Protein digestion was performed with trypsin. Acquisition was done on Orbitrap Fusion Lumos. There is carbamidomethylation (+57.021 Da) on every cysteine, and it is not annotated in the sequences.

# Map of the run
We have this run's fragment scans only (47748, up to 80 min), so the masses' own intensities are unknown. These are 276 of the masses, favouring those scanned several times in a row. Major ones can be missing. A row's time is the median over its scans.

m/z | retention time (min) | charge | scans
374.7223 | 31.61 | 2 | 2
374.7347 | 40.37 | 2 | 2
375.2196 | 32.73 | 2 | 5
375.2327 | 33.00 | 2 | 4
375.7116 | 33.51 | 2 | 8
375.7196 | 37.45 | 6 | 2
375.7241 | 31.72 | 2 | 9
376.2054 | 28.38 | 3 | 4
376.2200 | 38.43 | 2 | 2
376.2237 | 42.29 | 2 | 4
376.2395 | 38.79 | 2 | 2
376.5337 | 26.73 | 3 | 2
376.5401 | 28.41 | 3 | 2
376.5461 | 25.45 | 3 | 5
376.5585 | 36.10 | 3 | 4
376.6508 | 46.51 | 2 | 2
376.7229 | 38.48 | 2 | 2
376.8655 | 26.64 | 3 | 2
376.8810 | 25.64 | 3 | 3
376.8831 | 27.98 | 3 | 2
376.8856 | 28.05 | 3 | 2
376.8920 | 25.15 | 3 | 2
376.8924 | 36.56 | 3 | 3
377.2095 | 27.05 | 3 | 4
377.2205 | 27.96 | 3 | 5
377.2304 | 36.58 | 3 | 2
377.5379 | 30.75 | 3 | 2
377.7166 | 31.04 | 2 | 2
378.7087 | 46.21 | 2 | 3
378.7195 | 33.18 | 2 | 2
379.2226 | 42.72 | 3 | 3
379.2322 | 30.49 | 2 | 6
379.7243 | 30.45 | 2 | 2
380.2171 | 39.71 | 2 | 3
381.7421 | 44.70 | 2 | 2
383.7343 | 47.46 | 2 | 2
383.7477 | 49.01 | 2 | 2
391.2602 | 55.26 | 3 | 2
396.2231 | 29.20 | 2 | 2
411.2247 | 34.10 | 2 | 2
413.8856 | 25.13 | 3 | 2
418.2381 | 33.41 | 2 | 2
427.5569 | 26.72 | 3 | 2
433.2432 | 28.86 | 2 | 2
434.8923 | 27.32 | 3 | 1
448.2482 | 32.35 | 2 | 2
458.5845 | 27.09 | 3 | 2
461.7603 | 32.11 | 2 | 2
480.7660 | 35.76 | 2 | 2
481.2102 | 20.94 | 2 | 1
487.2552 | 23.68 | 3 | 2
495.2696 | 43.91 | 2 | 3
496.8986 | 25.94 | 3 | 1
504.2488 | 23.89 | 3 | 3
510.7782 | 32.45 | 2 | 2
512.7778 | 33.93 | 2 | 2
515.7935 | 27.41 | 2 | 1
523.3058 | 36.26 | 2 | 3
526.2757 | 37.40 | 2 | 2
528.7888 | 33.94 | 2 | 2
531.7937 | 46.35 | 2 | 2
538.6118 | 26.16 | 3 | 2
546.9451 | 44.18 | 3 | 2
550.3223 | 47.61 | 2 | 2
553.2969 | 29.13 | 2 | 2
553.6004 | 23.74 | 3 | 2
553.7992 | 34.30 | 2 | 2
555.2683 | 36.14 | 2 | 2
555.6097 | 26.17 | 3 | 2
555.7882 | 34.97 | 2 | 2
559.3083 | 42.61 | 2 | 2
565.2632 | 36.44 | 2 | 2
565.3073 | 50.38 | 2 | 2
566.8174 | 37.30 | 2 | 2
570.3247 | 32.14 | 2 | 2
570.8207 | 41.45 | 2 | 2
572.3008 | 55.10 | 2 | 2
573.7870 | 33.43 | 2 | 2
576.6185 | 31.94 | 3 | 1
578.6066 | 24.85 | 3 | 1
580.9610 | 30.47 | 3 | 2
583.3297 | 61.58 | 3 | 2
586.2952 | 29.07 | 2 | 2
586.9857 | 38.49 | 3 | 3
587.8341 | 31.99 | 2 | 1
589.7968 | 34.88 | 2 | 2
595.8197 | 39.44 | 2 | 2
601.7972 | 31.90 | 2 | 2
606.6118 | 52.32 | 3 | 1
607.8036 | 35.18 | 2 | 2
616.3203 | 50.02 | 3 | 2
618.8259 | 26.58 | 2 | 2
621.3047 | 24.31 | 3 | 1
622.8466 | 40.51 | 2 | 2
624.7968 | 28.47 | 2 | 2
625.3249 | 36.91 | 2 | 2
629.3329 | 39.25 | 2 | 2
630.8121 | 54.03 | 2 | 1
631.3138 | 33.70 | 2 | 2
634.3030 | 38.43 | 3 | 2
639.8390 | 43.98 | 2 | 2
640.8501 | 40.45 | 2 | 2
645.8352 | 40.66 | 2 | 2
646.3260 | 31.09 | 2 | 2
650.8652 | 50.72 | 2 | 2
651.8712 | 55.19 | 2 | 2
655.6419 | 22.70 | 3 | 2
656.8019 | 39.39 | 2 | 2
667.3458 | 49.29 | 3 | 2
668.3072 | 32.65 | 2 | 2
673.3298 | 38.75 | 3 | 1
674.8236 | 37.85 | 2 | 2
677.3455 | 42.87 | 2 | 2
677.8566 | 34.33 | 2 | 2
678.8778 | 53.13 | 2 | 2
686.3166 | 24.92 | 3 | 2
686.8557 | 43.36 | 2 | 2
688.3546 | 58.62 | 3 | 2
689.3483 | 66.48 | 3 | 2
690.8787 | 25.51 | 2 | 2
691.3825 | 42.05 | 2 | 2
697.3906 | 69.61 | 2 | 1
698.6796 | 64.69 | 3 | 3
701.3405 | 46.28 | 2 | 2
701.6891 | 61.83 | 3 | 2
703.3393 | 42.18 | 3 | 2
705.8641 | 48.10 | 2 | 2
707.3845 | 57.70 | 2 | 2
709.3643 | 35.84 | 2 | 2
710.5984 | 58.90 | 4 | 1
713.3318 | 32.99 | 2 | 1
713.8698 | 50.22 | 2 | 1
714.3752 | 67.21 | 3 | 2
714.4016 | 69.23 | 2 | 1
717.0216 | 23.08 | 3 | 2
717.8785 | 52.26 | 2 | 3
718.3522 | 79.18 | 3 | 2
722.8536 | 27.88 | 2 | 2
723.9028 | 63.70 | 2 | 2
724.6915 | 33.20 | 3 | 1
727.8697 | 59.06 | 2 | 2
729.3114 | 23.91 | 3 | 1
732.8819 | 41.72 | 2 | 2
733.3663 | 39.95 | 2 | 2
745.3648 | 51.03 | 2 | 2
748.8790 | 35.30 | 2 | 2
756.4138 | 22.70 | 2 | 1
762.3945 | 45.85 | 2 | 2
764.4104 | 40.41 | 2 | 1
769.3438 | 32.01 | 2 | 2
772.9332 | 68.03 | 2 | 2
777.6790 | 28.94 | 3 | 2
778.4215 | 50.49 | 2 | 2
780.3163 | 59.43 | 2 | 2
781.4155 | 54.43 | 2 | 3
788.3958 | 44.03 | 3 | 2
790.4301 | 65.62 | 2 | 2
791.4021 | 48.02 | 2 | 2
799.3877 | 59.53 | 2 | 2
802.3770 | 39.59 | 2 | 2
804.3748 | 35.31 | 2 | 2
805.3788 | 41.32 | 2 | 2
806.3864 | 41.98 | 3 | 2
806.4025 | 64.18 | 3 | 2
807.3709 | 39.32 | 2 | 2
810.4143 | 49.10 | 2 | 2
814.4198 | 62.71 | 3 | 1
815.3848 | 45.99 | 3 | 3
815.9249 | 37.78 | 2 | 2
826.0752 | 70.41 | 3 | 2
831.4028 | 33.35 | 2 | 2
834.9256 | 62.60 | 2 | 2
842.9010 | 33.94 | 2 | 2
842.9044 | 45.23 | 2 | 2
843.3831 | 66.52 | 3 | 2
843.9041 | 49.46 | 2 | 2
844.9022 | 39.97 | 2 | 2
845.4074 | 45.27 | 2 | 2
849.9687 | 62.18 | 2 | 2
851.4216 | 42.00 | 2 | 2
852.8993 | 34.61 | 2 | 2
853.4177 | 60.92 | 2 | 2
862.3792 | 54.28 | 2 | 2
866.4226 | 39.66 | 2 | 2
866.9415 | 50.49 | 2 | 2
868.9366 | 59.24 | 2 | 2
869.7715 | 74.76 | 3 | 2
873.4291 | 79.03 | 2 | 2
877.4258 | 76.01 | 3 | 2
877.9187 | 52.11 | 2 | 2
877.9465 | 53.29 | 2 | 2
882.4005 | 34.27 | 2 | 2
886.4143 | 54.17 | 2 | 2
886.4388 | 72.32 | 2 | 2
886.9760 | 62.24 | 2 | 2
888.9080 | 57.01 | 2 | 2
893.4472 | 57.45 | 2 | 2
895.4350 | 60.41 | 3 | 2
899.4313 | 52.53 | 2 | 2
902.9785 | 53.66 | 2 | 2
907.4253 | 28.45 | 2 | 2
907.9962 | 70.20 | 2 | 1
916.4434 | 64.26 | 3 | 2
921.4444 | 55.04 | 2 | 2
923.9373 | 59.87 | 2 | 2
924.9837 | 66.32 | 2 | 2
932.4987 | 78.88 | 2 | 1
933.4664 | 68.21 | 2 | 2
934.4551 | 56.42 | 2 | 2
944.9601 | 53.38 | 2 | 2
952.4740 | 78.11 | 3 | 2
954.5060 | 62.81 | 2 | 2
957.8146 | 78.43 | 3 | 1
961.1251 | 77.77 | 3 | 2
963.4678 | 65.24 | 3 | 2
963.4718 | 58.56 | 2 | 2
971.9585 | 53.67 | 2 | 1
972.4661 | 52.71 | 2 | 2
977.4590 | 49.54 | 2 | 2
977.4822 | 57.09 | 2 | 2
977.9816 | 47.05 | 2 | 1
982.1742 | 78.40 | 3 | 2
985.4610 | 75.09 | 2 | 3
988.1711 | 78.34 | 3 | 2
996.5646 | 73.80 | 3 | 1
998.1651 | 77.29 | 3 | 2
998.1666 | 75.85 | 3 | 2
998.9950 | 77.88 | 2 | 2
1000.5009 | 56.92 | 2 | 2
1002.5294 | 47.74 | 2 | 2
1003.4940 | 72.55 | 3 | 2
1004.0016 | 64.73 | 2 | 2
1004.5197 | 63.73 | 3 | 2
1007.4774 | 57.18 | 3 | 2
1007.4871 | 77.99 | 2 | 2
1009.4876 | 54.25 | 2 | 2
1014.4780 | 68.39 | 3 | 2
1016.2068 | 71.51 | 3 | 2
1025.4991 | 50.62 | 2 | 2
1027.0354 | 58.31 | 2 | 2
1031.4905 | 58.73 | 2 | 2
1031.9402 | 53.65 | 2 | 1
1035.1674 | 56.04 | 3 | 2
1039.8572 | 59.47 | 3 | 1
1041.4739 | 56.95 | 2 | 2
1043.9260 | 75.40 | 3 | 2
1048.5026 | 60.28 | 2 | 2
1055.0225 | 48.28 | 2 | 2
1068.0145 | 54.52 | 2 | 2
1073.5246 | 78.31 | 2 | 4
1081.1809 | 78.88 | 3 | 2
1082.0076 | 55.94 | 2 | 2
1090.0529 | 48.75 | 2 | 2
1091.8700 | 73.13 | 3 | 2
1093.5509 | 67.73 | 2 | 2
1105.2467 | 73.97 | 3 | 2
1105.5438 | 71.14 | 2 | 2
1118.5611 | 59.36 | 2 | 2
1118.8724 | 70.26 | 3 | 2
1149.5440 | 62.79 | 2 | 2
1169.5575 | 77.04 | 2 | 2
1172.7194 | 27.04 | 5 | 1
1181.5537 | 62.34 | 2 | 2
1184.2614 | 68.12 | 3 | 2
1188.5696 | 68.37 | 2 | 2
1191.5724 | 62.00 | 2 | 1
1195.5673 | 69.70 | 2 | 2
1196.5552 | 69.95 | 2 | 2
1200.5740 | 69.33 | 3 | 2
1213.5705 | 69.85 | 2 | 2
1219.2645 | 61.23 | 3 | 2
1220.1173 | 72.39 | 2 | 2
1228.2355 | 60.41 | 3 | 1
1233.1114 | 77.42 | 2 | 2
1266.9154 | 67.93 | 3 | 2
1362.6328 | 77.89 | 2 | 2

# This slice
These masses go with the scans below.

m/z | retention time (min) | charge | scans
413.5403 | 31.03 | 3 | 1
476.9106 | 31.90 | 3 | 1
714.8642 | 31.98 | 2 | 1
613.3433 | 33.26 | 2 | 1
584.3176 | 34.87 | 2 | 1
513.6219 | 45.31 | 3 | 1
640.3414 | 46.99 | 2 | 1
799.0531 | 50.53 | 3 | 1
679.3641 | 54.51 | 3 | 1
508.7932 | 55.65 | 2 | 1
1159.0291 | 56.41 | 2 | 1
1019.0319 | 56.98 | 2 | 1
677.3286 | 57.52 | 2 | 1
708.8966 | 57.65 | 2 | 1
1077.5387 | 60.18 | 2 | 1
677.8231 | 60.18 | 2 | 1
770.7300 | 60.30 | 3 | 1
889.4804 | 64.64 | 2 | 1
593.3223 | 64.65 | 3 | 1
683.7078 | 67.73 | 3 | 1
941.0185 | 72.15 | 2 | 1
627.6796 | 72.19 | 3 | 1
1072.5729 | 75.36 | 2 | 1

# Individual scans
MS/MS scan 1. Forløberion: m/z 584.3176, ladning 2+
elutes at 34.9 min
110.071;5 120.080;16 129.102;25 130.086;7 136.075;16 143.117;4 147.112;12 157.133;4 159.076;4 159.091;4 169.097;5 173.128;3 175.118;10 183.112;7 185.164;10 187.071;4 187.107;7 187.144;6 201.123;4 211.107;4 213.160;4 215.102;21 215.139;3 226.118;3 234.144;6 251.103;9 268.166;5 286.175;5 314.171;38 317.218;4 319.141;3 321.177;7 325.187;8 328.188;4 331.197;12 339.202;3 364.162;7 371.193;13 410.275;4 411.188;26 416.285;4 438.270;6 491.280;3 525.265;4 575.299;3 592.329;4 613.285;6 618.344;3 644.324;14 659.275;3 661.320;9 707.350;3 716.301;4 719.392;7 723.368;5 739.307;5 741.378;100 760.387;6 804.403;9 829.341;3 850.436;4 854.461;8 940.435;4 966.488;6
Explained peaks:
129.102: y1-H2O
130.086: y1-NH3
147.112: y1
185.164: int(VL-CO)
187.107: a2
213.160: int(VL)
215.102: b2
234.144: y2
286.175: a3
314.171: b3
328.188: int(DVL)
331.197: y3
371.193: y7^2
411.188: int(PPTD)
644.324: y6
723.368: y7-H2O
741.378: y7
854.461: y8
Suggested sequence: VDVLPPTDPSK
Match confidence: 0.99

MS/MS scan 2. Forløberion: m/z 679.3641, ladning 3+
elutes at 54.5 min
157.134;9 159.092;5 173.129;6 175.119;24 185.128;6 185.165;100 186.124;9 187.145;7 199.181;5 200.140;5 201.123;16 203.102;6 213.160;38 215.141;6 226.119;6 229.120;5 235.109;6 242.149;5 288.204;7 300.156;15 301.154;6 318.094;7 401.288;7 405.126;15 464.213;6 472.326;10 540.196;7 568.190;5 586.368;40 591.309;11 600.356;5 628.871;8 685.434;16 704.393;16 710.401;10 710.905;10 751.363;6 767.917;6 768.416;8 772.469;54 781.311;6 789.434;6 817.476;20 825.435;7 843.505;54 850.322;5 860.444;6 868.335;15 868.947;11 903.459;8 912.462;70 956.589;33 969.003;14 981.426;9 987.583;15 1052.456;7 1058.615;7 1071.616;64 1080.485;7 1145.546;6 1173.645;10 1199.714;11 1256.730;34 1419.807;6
Explained peaks:
157.134: int(LA-CO)
173.129: int(LS-CO)
175.119: y1
185.128: int(LA)
185.165: a2
186.124: int(GK)
201.123: int(LS)
213.160: b2
229.120: int(DL)
288.204: y2
300.156: int(DLA)
318.094: int(SDD)
401.288: y3
405.126: int(SSDD)
464.213: int(DYGK)
472.326: y4
586.368: y5
600.356: y11^2
628.871: y12^2
685.434: y6
710.401: y13^2
710.905: y13^2 M+1
767.917: y14^2
768.416: y14^2 M+1
772.469: y7
825.435: y15^2
843.505: y8
868.947: y16^2
903.459: y17-H2O^2
912.462: y17^2
956.589: y9
969.003: y18^2
1071.616: y10
1080.485: b10
1199.714: y11
1256.730: y12
1419.807: y13
Suggested sequence: VLSSDDYGKDLASVNALLR
Match confidence: 0.99

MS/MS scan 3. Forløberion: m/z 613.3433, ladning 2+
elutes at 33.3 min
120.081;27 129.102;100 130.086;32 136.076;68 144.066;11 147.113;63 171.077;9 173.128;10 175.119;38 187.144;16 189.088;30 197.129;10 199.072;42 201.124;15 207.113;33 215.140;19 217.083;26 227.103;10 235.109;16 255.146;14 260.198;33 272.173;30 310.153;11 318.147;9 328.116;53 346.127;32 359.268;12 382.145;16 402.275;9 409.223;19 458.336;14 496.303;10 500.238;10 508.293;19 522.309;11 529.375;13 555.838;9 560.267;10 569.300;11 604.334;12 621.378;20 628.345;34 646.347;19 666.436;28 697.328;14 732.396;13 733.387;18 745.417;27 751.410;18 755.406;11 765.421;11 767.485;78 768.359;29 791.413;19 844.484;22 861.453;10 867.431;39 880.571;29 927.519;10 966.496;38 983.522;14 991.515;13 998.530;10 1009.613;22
Explained peaks:
129.102: y1-H2O
130.086: y1-NH3
147.113: y1
187.144: int(IT-CO)
189.088: a2
197.129: int(IT-H2O)
199.072: b2-H2O
215.140: int(IT)
217.083: b2
260.198: y2
310.153: int(THA)
328.116: b3-H2O
346.127: b3
359.268: y3
409.223: int(THAV)
458.336: y4
496.303: y9-H2O^2
529.375: y5
555.838: y10^2
560.267: b5
604.334: precursor-H2O^2
666.436: y6
697.328: b6
767.485: y7
768.359: b7
867.431: b8
880.571: y8
966.496: b9
1009.613: y9
Suggested sequence: DTEITHAVVLK
Match confidence: 0.99

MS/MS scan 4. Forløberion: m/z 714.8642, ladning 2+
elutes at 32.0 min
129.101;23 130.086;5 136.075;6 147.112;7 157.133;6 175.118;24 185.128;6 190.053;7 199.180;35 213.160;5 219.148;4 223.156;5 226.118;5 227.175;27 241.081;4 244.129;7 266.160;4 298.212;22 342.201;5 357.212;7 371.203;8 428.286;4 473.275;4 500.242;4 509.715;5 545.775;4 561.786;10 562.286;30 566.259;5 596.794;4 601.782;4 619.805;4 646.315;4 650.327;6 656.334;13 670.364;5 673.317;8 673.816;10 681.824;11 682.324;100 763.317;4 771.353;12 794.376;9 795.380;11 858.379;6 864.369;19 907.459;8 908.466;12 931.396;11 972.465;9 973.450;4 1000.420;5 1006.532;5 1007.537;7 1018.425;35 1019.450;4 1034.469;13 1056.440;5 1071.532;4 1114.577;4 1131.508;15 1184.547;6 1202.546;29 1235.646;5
Explained peaks:
129.101: y1-H2O
130.086: y1-NH3
147.112: y1
199.180: a2
227.175: b2
266.160: y2-H2O
298.212: b3
371.203: y3
500.242: y4
509.715: y9^2
566.259: y10^2
601.782: y11^2
656.334: y6
771.353: y7
931.396: y8
1000.420: y9-H2O
1018.425: y9
1131.508: y10
1202.546: y11
Suggested sequence: LIALSCDGVESHK
Match confidence: 0.99

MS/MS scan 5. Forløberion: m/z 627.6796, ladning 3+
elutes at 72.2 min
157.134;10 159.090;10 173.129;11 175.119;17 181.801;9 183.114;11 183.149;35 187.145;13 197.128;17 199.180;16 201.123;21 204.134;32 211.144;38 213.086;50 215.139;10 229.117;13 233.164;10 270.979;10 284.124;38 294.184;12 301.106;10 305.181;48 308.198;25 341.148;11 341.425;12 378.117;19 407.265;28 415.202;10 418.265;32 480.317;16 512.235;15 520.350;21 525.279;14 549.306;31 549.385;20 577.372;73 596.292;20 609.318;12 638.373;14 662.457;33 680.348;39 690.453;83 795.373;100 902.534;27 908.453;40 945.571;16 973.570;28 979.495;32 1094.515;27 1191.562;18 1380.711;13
Explained peaks:
183.149: a2
187.145: int(LT-CO)
197.128: int(LT-H2O)
201.123: y4-NH3^2
204.134: y2
211.144: b2
213.086: int(PD)
215.139: int(LT)
229.117: int(LD)
284.124: int(PDA)
305.181: y3
308.198: b3
378.117: int(DMM)
407.265: int(PPLV)
418.265: y4
480.317: int(PLVGL)
512.235: int(PDALD)
520.350: b5
525.279: y15^3
549.306: y5
577.372: b6
596.292: y11^2
662.457: a7
680.348: y6
690.453: b7
795.373: y7
902.534: b9
908.453: y8
945.571: a10
973.570: b10
979.495: y9
1094.515: y10
Suggested sequence: LPPLVGLPDALDMMLTGK
Match confidence: 0.98

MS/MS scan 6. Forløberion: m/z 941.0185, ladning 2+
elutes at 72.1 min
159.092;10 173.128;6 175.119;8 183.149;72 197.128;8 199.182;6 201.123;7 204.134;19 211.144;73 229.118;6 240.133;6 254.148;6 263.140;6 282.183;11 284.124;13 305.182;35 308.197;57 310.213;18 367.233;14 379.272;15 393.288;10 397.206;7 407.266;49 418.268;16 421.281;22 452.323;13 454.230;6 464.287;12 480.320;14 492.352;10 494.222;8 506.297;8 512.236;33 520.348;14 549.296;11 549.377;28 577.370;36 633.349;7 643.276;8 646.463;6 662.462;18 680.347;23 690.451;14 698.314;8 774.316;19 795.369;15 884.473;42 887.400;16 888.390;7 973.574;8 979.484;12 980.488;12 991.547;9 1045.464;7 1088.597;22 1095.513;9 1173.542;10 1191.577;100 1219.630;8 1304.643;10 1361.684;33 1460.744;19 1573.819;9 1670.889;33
The same neutral mass as scan 5, in a different charge state and at about the same time. Recurring here: that scan's b10, y2, y3, y4, y5, y6, y7 and y9.
Explained peaks:
183.149: a2
201.123: int(LD-CO)
204.134: y2
211.144: b2
229.118: int(LD)
284.124: int(PDA)
305.182: y3
308.197: b3
310.213: int(PLV)
367.233: int(PLVG)
393.288: a4
397.206: int(LPDA)
407.266: int(PPLV)
418.268: y4
421.281: b4
464.287: int(PPLVG)
480.320: int(PLVGL)
492.352: a5
512.236: int(PDALD)
520.348: b5
549.296: y5
549.377: a6
577.370: b6
643.276: int(PDALDM)
662.462: a7
680.347: y6
690.451: b7
795.369: y7
884.473: y17^2
973.574: b10
979.484: y9
980.488: y9 M+1
1191.577: y11
1304.643: y12
1361.684: y13
1460.744: y14
1573.819: y15
1670.889: y16
Suggested sequence: LPPLVGLPDALDMMLTGK
Match confidence: 0.99

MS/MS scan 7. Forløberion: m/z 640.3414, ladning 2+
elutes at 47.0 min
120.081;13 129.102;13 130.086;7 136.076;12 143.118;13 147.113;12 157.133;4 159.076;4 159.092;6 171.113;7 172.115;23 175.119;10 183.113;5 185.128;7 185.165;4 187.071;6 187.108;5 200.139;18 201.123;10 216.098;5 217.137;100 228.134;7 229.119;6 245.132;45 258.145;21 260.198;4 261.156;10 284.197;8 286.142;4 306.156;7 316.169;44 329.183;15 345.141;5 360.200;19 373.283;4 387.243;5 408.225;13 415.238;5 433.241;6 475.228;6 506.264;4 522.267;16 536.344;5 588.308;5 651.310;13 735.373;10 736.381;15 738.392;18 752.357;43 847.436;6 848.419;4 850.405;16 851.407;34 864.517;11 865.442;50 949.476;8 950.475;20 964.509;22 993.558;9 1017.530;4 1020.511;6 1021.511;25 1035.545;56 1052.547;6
Explained peaks:
120.081: imm. F
129.102: y1-H2O
130.086: y1-NH3
143.118: int(AV-CO)
147.113: y1
157.133: int(IA-CO)
171.113: int(AV)
185.128: int(IA)
187.108: y2-NH3
217.137: a2
245.132: b2
261.156: y3
284.197: int(IAV)
316.169: b3
345.141: int(TEN)
387.243: a4
408.225: y4
415.238: b4
522.267: y5
651.310: y6
752.357: y7
847.436: y8-H2O
848.419: y8-NH3
865.442: y8
964.509: y9
1017.530: y10-H2O
1035.545: y10
Suggested sequence: MIAVLTENFGGK
Match confidence: 0.99

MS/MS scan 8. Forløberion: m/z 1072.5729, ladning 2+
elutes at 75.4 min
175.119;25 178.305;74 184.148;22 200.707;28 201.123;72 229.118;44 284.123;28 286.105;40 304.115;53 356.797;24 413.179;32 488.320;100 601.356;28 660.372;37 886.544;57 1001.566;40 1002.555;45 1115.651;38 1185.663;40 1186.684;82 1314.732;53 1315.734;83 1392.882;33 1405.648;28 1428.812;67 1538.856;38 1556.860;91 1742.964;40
Explained peaks:
175.119: y1
286.105: b3-H2O
304.115: b3
488.320: y4
660.372: y6
886.544: y8
1001.566: y9
1314.732: y12
1315.734: y12 M+1
1538.856: y14-NH3
Suggested sequence: STDVSVQLEALDILGDLLSR
Match confidence: 0.90

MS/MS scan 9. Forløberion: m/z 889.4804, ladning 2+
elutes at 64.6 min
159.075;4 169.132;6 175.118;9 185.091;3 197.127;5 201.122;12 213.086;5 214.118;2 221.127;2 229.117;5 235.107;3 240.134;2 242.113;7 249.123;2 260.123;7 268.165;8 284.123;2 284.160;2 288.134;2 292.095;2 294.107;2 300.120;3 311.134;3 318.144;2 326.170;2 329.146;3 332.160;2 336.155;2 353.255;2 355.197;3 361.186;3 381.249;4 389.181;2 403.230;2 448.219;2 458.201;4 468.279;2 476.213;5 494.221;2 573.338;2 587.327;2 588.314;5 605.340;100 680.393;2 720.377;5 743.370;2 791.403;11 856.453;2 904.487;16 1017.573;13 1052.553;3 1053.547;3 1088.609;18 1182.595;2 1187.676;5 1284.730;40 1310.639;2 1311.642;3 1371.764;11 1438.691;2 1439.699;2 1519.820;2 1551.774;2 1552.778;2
Explained peaks:
159.075: b2
169.132: int(PV-CO)
175.118: y1
185.091: int(SP)
197.127: int(PV)
213.086: int(DP)
221.127: int(TF-CO)
235.107: int(FS)
242.113: b3-H2O
249.123: int(TF)
260.123: b3
268.165: int(PVA)
284.123: int(ADP)
284.160: int(SPV)
300.120: int(DPS)
318.144: int(TFS-H2O)
332.160: int(FSP)
336.155: int(TFS)
355.197: int(SPVA)
381.249: int(PVAL)
389.181: b4-H2O
476.213: b5-H2O
494.221: b5
587.327: y5-H2O
588.314: y5-NH3
605.340: y5
743.370: b8-H2O
791.403: y7
856.453: b9-H2O
904.487: y8
1017.573: y9
1088.609: y10
1187.676: y11
1284.730: y12
1371.764: y13
Suggested sequence: TGTFSPVALLADPSFVR
Match confidence: 0.99

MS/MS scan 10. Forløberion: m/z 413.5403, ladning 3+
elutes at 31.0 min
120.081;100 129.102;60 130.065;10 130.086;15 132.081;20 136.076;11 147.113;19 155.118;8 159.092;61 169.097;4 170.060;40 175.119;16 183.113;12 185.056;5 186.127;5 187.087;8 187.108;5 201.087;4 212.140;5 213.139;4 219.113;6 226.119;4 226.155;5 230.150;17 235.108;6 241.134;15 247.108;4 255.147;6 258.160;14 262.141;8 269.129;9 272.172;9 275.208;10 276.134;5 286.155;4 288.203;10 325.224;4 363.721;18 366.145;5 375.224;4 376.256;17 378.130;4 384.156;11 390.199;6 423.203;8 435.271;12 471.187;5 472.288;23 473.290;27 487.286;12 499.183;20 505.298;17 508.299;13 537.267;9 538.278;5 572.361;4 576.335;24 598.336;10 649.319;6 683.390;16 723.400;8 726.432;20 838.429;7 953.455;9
Explained peaks:
120.081: imm. F
129.102: y1-H2O
130.086: y1-NH3
147.113: y1
159.092: imm. W
258.160: a2
275.208: y2
286.155: b2
376.256: y3
378.130: int(DN[Deamidated]F)
487.286: y4-H2O
499.183: b4-NH3
505.298: y4
576.335: y5
723.400: y6
838.429: y7
953.455: y8
Suggested sequence: WVDN[Deamidated]FAETKK
Match confidence: 0.99

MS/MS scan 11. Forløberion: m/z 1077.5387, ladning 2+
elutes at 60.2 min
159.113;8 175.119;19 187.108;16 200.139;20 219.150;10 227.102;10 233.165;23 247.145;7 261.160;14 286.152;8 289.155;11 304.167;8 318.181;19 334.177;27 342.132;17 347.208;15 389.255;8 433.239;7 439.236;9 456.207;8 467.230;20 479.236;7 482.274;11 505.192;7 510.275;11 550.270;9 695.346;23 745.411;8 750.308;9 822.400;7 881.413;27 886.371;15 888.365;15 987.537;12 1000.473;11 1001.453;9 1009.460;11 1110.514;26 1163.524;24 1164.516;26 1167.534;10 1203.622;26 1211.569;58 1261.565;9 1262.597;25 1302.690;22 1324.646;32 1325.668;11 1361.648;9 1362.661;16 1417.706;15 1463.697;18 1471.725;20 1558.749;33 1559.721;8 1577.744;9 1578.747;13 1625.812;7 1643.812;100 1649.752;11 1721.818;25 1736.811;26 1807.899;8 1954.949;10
Explained peaks:
175.119: y1
200.139: b2
342.132: int(PED)
347.208: b3
439.236: int(KFY)
482.274: a4
505.192: int(YPED)
510.275: b4
881.413: b15-NH3^2
987.537: y8
1203.622: y10
1302.690: y11
1417.706: y12
1625.812: y14-H2O
1643.812: y14
Suggested sequence: AKFYPEDVSEELIQEVTR picked at isotope +1
Match confidence: 0.90

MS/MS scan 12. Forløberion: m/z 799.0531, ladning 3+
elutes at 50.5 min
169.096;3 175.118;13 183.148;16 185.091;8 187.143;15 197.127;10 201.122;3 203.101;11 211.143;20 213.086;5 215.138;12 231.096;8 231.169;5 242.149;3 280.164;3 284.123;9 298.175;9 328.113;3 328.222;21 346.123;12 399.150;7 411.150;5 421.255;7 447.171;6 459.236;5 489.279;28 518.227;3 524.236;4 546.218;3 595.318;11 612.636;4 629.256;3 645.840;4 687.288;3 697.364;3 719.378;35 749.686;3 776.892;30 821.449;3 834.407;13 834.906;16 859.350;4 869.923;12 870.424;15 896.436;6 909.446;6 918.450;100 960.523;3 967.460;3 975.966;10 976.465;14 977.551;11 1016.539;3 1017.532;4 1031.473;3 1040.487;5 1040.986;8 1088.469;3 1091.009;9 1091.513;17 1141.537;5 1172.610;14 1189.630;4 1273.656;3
Explained peaks:
169.096: int(PA)
175.118: y1
185.091: int(DP-CO)
187.143: a2
197.127: b2-H2O
203.101: int(TT)
213.086: int(DP)
215.138: b2
231.096: int(TE)
284.123: int(DPA)
298.175: b3-H2O
328.113: int(TED-H2O)
346.123: int(TED)
399.150: int(DPAN[Deamidated])
421.255: y3
447.171: int(TTED)
489.279: y8^2
546.218: int(PAN[Deamidated]N[Deamidated]F)
595.318: y10^2
645.840: y11^2
719.378: y12^2
776.892: y13^2
834.407: y14^2
834.906: y14^2 M+1
869.923: y15^2
870.424: y15^2 M+1
909.446: y16-H2O^2
918.450: y16^2
960.523: y8-NH3
967.460: y17-NH3^2
975.966: y17^2
976.465: y17^2 M+1
977.551: y8
1031.473: y18-H2O^2
1040.487: y18^2
1040.986: y18^2 M+1
1091.009: y19^2
1091.513: y19^2 M+1
1141.537: y20^2
1172.610: y10-NH3
1189.630: y10
1273.656: y11-NH3
Suggested sequence: ITTEDPAN[Deamidated]N[Deamidated]FTPDTGRIEVFR
Match confidence: 0.99

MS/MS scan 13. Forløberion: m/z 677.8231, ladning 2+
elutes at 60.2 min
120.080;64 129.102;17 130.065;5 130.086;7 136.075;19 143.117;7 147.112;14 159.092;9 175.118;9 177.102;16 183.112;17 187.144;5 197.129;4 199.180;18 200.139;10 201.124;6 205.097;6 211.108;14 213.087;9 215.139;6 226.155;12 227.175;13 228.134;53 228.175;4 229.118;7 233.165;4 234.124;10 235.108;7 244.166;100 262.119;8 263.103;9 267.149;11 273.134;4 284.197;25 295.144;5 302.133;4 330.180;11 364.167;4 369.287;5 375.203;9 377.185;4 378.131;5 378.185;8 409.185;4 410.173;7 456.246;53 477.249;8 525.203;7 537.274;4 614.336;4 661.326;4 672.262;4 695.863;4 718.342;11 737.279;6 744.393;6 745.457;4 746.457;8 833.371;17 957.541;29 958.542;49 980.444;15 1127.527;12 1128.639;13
Explained peaks:
120.080: imm. F
129.102: y1-H2O
130.086: y1-NH3
147.112: y1
200.139: a2
211.108: b2-NH3
213.087: int(N[Deamidated]P)
226.155: y2-H2O
228.134: b2
234.124: int(NF-CO)
235.108: int(FD-CO)
244.166: y2
262.119: int(NF)
263.103: int(FD)
267.149: int(FF-CO)
295.144: int(FF)
375.203: b3
378.131: int(DFN[Deamidated])
409.185: int(NFF)
410.173: int(FFD)
456.246: y4
718.342: y6
833.371: y7
980.444: y8
Suggested sequence: LNFFDFN[Deamidated]PDPK
Match confidence: 0.98

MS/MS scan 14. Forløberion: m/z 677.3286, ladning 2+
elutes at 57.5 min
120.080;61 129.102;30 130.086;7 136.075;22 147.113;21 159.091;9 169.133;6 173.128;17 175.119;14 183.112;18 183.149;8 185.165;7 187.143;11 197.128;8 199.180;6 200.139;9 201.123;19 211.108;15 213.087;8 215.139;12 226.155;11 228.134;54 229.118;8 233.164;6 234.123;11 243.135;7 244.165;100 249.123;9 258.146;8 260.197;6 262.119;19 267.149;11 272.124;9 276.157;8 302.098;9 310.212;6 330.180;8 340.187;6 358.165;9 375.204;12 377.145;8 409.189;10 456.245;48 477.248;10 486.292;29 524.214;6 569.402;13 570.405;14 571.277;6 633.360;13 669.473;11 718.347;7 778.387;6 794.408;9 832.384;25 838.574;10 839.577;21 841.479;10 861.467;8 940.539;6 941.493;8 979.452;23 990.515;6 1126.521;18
Against scan 13, this peptide measures about 0.99 Da lighter. Recurring here: that scan's b2, b3, y1, y2 and y4. Moved by the same mass: scan 13's y7 to 832.384, y8 to 979.452.
Explained peaks:
120.080: imm. F
129.102: y1-H2O
130.086: y1-NH3
147.113: y1
200.139: a2
211.108: b2-NH3
213.087: int(PD)
226.155: y2-H2O
228.134: b2
234.123: int(NF-CO)
244.165: y2
262.119: int(NF)
375.204: b3
377.145: int(DFN)
409.189: int(NFF)
456.245: y4
524.214: int(NFFD)
832.384: y7
979.452: y8
1126.521: y9
Suggested sequence: LNFFDFNPDPK
Match confidence: 0.99

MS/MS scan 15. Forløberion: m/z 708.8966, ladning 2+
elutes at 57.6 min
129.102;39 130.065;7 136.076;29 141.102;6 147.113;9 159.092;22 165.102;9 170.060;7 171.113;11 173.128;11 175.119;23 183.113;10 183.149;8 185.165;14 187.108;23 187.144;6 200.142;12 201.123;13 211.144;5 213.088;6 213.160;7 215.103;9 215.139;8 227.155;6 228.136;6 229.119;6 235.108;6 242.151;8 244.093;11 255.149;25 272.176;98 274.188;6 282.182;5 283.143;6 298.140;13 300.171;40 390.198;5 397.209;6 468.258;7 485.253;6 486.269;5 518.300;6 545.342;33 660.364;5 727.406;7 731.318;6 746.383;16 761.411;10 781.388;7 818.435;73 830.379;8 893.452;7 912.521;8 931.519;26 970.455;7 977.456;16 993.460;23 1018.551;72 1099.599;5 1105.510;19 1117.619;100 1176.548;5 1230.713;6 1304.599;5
Explained peaks:
159.092: imm. W
171.113: int(IG)
173.128: int(SI-CO)
175.119: y1
183.113: int(SI-H2O)
185.165: int(IV-CO)
187.108: int(VS)
201.123: int(SI)
213.160: int(IV)
272.176: a2
300.171: b2
468.258: b4-H2O
486.269: b4
545.342: y5
660.364: y6
761.411: y7
818.435: y8
931.519: y9
1018.551: y10
1099.599: y11-H2O
1117.619: y11
1230.713: y12
Suggested sequence: WIVSIGTDGSILR
Match confidence: 0.99

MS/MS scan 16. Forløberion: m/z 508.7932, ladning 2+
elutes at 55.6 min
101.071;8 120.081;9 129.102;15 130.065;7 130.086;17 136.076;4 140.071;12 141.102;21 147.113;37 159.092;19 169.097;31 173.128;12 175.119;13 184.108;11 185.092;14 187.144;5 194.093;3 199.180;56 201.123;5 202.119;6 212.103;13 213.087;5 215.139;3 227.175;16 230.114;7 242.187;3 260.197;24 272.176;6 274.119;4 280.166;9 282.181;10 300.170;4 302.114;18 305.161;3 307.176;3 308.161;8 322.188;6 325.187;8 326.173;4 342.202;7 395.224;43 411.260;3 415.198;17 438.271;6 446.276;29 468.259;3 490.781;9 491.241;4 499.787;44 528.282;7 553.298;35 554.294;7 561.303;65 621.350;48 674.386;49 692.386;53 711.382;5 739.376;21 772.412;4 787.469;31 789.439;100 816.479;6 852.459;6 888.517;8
Explained peaks:
101.071: a1
129.102: y1-H2O
130.086: y1-NH3
147.113: y1
159.092: imm. W
187.144: int(TL-CO)
199.180: int(LI-CO)
202.119: a2
212.103: b2-H2O
213.087: b2-NH3
215.139: int(TL)
227.175: int(LI)
230.114: b2
242.187: y2-H2O
260.197: y2
272.176: int(WL-CO)
274.119: int(N[Deamidated]W-CO)
300.170: int(WL)
302.114: int(N[Deamidated]W)
325.187: b3-H2O
326.173: b3-NH3
342.202: int(LIN[Deamidated])
415.198: int(IN[Deamidated]W)
438.271: b4-H2O
446.276: y3
499.787: precursor-H2O^2
528.282: int(LIN[Deamidated]W)
553.298: b5-H2O
561.303: y4
674.386: y5
739.376: b6-H2O
787.469: y6
852.459: b7-H2O
888.517: y7
Suggested sequence: QTLIN[Deamidated]WLK
Match confidence: 0.99

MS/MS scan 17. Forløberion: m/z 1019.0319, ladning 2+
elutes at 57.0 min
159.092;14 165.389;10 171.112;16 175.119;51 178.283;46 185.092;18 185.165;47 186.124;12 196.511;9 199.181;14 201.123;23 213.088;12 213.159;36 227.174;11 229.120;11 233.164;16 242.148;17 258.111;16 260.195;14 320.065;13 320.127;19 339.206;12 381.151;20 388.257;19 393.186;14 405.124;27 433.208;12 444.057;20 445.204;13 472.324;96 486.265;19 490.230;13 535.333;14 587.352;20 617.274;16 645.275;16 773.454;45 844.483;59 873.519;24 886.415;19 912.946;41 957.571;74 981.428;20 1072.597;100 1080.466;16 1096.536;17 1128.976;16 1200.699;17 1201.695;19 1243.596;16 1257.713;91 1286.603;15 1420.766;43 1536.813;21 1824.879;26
Against scan 2, the neutral mass is about 0.98 Da heavier. The peaks in common include scan 2's b2, b10, y1 and y4. Shifted by that mass: that scan's y5 to 587.352, y7 to 773.454, y8 to 844.483, y9 to 957.571, y10 to 1072.597.
Explained peaks:
175.119: y1
185.165: a2
186.124: int(GK)
199.181: int(LL-CO)
201.123: int(LS)
213.159: b2
227.174: int(LL)
405.124: int(SSDD)
472.324: y4
587.352: y5
617.274: b6
773.454: y7
844.483: y8
912.946: y17^2
957.571: y9
1072.597: y10
1080.466: b10
1200.699: y11
1201.695: y11 M+1
1257.713: y12
1420.766: y13
1824.879: y17
Suggested sequence: VLSSDDYGKDLASVN[Deamidated]ALLR
Match confidence: 0.99

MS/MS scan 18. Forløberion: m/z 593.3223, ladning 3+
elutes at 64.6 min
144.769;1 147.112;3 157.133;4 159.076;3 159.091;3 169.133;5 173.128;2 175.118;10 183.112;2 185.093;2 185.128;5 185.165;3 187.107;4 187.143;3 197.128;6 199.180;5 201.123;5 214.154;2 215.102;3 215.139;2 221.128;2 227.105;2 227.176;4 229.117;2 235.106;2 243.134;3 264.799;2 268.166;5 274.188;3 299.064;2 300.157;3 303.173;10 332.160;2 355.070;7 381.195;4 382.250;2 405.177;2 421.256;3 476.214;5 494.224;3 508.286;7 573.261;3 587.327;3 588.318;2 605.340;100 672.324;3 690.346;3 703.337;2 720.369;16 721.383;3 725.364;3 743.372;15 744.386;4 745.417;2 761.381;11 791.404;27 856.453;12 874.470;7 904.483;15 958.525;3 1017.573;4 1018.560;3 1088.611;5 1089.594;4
Same neutral mass as scan 9, in a different charge state and at about the same time. The peaks in common include that scan's b2, b5, y1, y5, y7, y8, y9 and y10.
Explained peaks:
157.133: int(AL-CO)
159.076: b2
169.133: int(PV-CO)
175.118: y1
185.093: int(SP)
185.128: int(AL)
197.128: int(PV)
199.180: int(LL-CO)
227.176: int(LL)
235.106: int(FS)
268.166: int(PVA)
274.188: y2
300.157: int(LAD)
303.173: y5^2
332.160: int(FSP)
421.256: y3
476.214: b5-H2O
494.224: b5
508.286: y4
573.261: b6-H2O
588.318: y5-NH3
605.340: y5
690.346: b7
703.337: y6-NH3
720.369: y6
743.372: b8-H2O
761.381: b8
791.404: y7
856.453: b9-H2O
874.470: b9
904.483: y8
1017.573: y9
1088.611: y10
Suggested sequence: TGTFSPVALLADPSFVR
Match confidence: 0.99

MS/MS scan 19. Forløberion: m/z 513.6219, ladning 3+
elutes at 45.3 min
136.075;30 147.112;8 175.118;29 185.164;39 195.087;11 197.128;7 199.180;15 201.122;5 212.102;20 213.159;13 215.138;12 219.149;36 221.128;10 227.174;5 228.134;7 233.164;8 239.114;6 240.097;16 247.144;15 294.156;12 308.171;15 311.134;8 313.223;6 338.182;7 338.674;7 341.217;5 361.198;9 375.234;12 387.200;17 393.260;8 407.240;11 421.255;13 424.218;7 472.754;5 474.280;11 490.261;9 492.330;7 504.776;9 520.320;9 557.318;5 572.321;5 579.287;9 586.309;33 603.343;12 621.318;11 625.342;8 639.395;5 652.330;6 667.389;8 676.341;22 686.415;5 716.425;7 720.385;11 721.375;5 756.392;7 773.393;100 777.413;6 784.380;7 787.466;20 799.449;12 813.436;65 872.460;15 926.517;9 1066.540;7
Explained peaks:
175.118: y1
219.149: a2
247.144: b2
294.156: int(GHV)
308.171: int(IGH)
338.674: y6^2
387.200: y7^2
407.240: int(IGHV)
421.255: int(IIGH)
579.287: y5
639.395: a6
667.389: b6
676.341: y6
720.385: y13^2
773.393: y7
872.460: y8
1066.540: y10
Suggested sequence: VFIIGHVPPGAFER
Match confidence: 0.99

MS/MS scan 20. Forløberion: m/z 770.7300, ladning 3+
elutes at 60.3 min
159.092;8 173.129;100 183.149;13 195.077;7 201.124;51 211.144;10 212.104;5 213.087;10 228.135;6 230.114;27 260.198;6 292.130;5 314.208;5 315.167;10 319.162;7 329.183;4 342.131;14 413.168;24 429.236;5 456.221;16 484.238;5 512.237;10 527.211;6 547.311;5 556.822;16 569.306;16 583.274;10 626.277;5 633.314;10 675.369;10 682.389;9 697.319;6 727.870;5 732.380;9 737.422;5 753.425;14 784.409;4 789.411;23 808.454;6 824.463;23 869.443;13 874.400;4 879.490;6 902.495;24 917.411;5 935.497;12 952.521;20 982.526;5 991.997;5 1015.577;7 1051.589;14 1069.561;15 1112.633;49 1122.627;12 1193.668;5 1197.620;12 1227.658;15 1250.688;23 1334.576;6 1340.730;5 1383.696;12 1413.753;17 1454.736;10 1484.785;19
Explained peaks:
173.129: a2
201.124: b2
212.104: int(NP)
213.087: int(PD)
228.135: int(IN)
292.130: int(AYG)
315.167: b3
319.162: y3
342.131: int(PDE)
413.168: int(PDEA)
456.221: y4
512.237: int(PDEAV)
569.306: y5
583.274: int(PDEAVA)
682.389: y6
753.425: y7
824.463: y8
935.497: y9-NH3
952.521: y9
1051.589: y10
1122.627: y11
1193.668: y12
1250.688: y13
1413.753: y14
1484.785: y15
Suggested sequence: SINPDEAVAYGAAVQAAILHGDK
Match confidence: 0.99

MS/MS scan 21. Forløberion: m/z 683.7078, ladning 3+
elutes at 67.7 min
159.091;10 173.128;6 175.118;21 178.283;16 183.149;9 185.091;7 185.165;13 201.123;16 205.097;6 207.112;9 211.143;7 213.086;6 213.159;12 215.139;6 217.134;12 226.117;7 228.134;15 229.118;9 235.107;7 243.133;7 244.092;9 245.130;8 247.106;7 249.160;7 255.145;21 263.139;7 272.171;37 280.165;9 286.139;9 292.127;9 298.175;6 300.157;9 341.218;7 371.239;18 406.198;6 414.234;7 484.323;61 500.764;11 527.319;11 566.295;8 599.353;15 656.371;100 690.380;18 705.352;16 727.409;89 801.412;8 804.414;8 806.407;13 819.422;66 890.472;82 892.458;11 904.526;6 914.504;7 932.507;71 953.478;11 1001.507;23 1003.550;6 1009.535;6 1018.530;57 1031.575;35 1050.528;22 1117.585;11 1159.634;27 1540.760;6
Explained peaks:
175.118: y1
185.165: int(LV-CO)
201.123: int(DL-CO)
207.112: int(YA-CO)
211.143: b2-NH3
213.159: int(LV)
215.139: int(EL-CO)
228.134: int(VQ)
229.118: int(DL)
235.107: int(YA)
243.133: int(EL)
244.092: int(AGN[Deamidated])
255.145: y2-NH3
272.171: y2
286.139: int(VAD)
292.127: int(QY)
300.157: int(ADL)
341.218: int(LVQ)
371.239: y3
406.198: int(LYE)
414.234: b4
484.323: y4
527.319: b5
599.353: y5
656.371: y6
690.380: b6
727.409: y7
801.412: b7-H2O
819.422: b7
890.472: y8
914.504: b8-H2O
932.507: b8
1001.507: y9-NH3
1018.530: y9
1031.575: b9
1159.634: b10
Suggested sequence: KVADLYELVQYAGN[Deamidated]IVPR
Match confidence: 0.99

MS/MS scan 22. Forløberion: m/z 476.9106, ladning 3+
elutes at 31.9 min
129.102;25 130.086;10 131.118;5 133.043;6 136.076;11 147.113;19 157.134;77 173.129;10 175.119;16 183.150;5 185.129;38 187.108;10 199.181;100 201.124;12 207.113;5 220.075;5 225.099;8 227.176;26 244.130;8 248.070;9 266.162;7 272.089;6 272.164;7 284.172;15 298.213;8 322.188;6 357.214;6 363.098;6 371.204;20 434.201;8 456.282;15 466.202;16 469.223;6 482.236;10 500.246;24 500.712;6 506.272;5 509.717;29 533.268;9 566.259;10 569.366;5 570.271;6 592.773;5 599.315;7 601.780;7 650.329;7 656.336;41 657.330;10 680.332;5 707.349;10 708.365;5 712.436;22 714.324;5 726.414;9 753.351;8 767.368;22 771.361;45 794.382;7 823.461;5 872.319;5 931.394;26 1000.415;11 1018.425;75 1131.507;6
The same neutral mass as scan 4, at another charge and at about the same time. Shared peaks include that scan's y6, y7, y8, y9, y9^2, y10, y10^2 and y11^2.
Explained peaks:
129.102: y1-H2O
130.086: y1-NH3
133.043: imm. C(cam)
147.113: y1
157.134: int(IA-CO)
173.129: int(LS-CO)
185.129: int(IA)
199.181: a2
201.124: int(LS)
220.075: int(SC-CO)
225.099: int(SH)
227.176: b2
248.070: int(SC)
266.162: y2-H2O
284.172: y2
298.213: b3
363.098: int(SCD)
371.204: y3
466.202: y8^2
482.236: y4-H2O
500.246: y4
500.712: y9-H2O^2
509.717: y9^2
566.259: y10^2
592.773: y11-H2O^2
599.315: y5
601.780: y11^2
656.336: y6
753.351: y7-H2O
771.361: y7
931.394: y8
1000.415: y9-H2O
1018.425: y9
1131.507: y10
Suggested sequence: LIALSCDGVESHK
Match confidence: 0.99

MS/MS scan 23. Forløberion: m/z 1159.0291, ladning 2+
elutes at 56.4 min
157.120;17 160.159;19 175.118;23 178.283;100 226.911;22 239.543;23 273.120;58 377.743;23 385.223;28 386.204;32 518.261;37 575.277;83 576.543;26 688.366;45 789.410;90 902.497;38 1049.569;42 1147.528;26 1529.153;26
Explained peaks:
273.120: b3
385.223: y3-H2O
386.204: y3-NH3
518.261: y4
575.277: y5
688.366: y6
789.410: y7
902.497: y8
1049.569: y9
Suggested sequence: SGQYSEDEGWQFITLGDQQK picked at isotope +1
Match confidence: 0.90

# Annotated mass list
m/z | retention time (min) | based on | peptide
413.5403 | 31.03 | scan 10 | WVDN[Deamidated]FAETKK
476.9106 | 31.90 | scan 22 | LIALSCDGVESHK
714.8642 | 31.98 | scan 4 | LIALSCDGVESHK
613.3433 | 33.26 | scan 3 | DTEITHAVVLK
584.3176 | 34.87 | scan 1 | VDVLPPTDPSK
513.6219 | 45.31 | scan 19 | VFIIGHVPPGAFER
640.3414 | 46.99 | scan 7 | MIAVLTENFGGK
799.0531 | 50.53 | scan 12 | ITTEDPAN[Deamidated]N[Deamidated]FTPDTGRIEVFR
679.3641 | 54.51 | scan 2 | VLSSDDYGKDLASVNALLR
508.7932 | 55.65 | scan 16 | QTLIN[Deamidated]WLK
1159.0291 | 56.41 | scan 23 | SGQYSEDEGWQFITLGDQQK picked at isotope +1
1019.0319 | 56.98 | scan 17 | VLSSDDYGKDLASVN[Deamidated]ALLR
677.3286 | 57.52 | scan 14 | LNFFDFNPDPK
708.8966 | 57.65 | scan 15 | WIVSIGTDGSILR
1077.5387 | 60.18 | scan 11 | AKFYPEDVSEELIQEVTR picked at isotope +1
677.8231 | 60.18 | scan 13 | LNFFDFN[Deamidated]PDPK
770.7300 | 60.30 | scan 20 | SINPDEAVAYGAAVQAAILHGDK
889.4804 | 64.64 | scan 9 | TGTFSPVALLADPSFVR
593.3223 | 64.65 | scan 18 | TGTFSPVALLADPSFVR
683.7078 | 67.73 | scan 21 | KVADLYELVQYAGN[Deamidated]IVPR
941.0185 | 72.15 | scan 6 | LPPLVGLPDALDMMLTGK
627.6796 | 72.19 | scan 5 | LPPLVGLPDALDMMLTGK
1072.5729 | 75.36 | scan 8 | STDVSVQLEALDILGDLLSR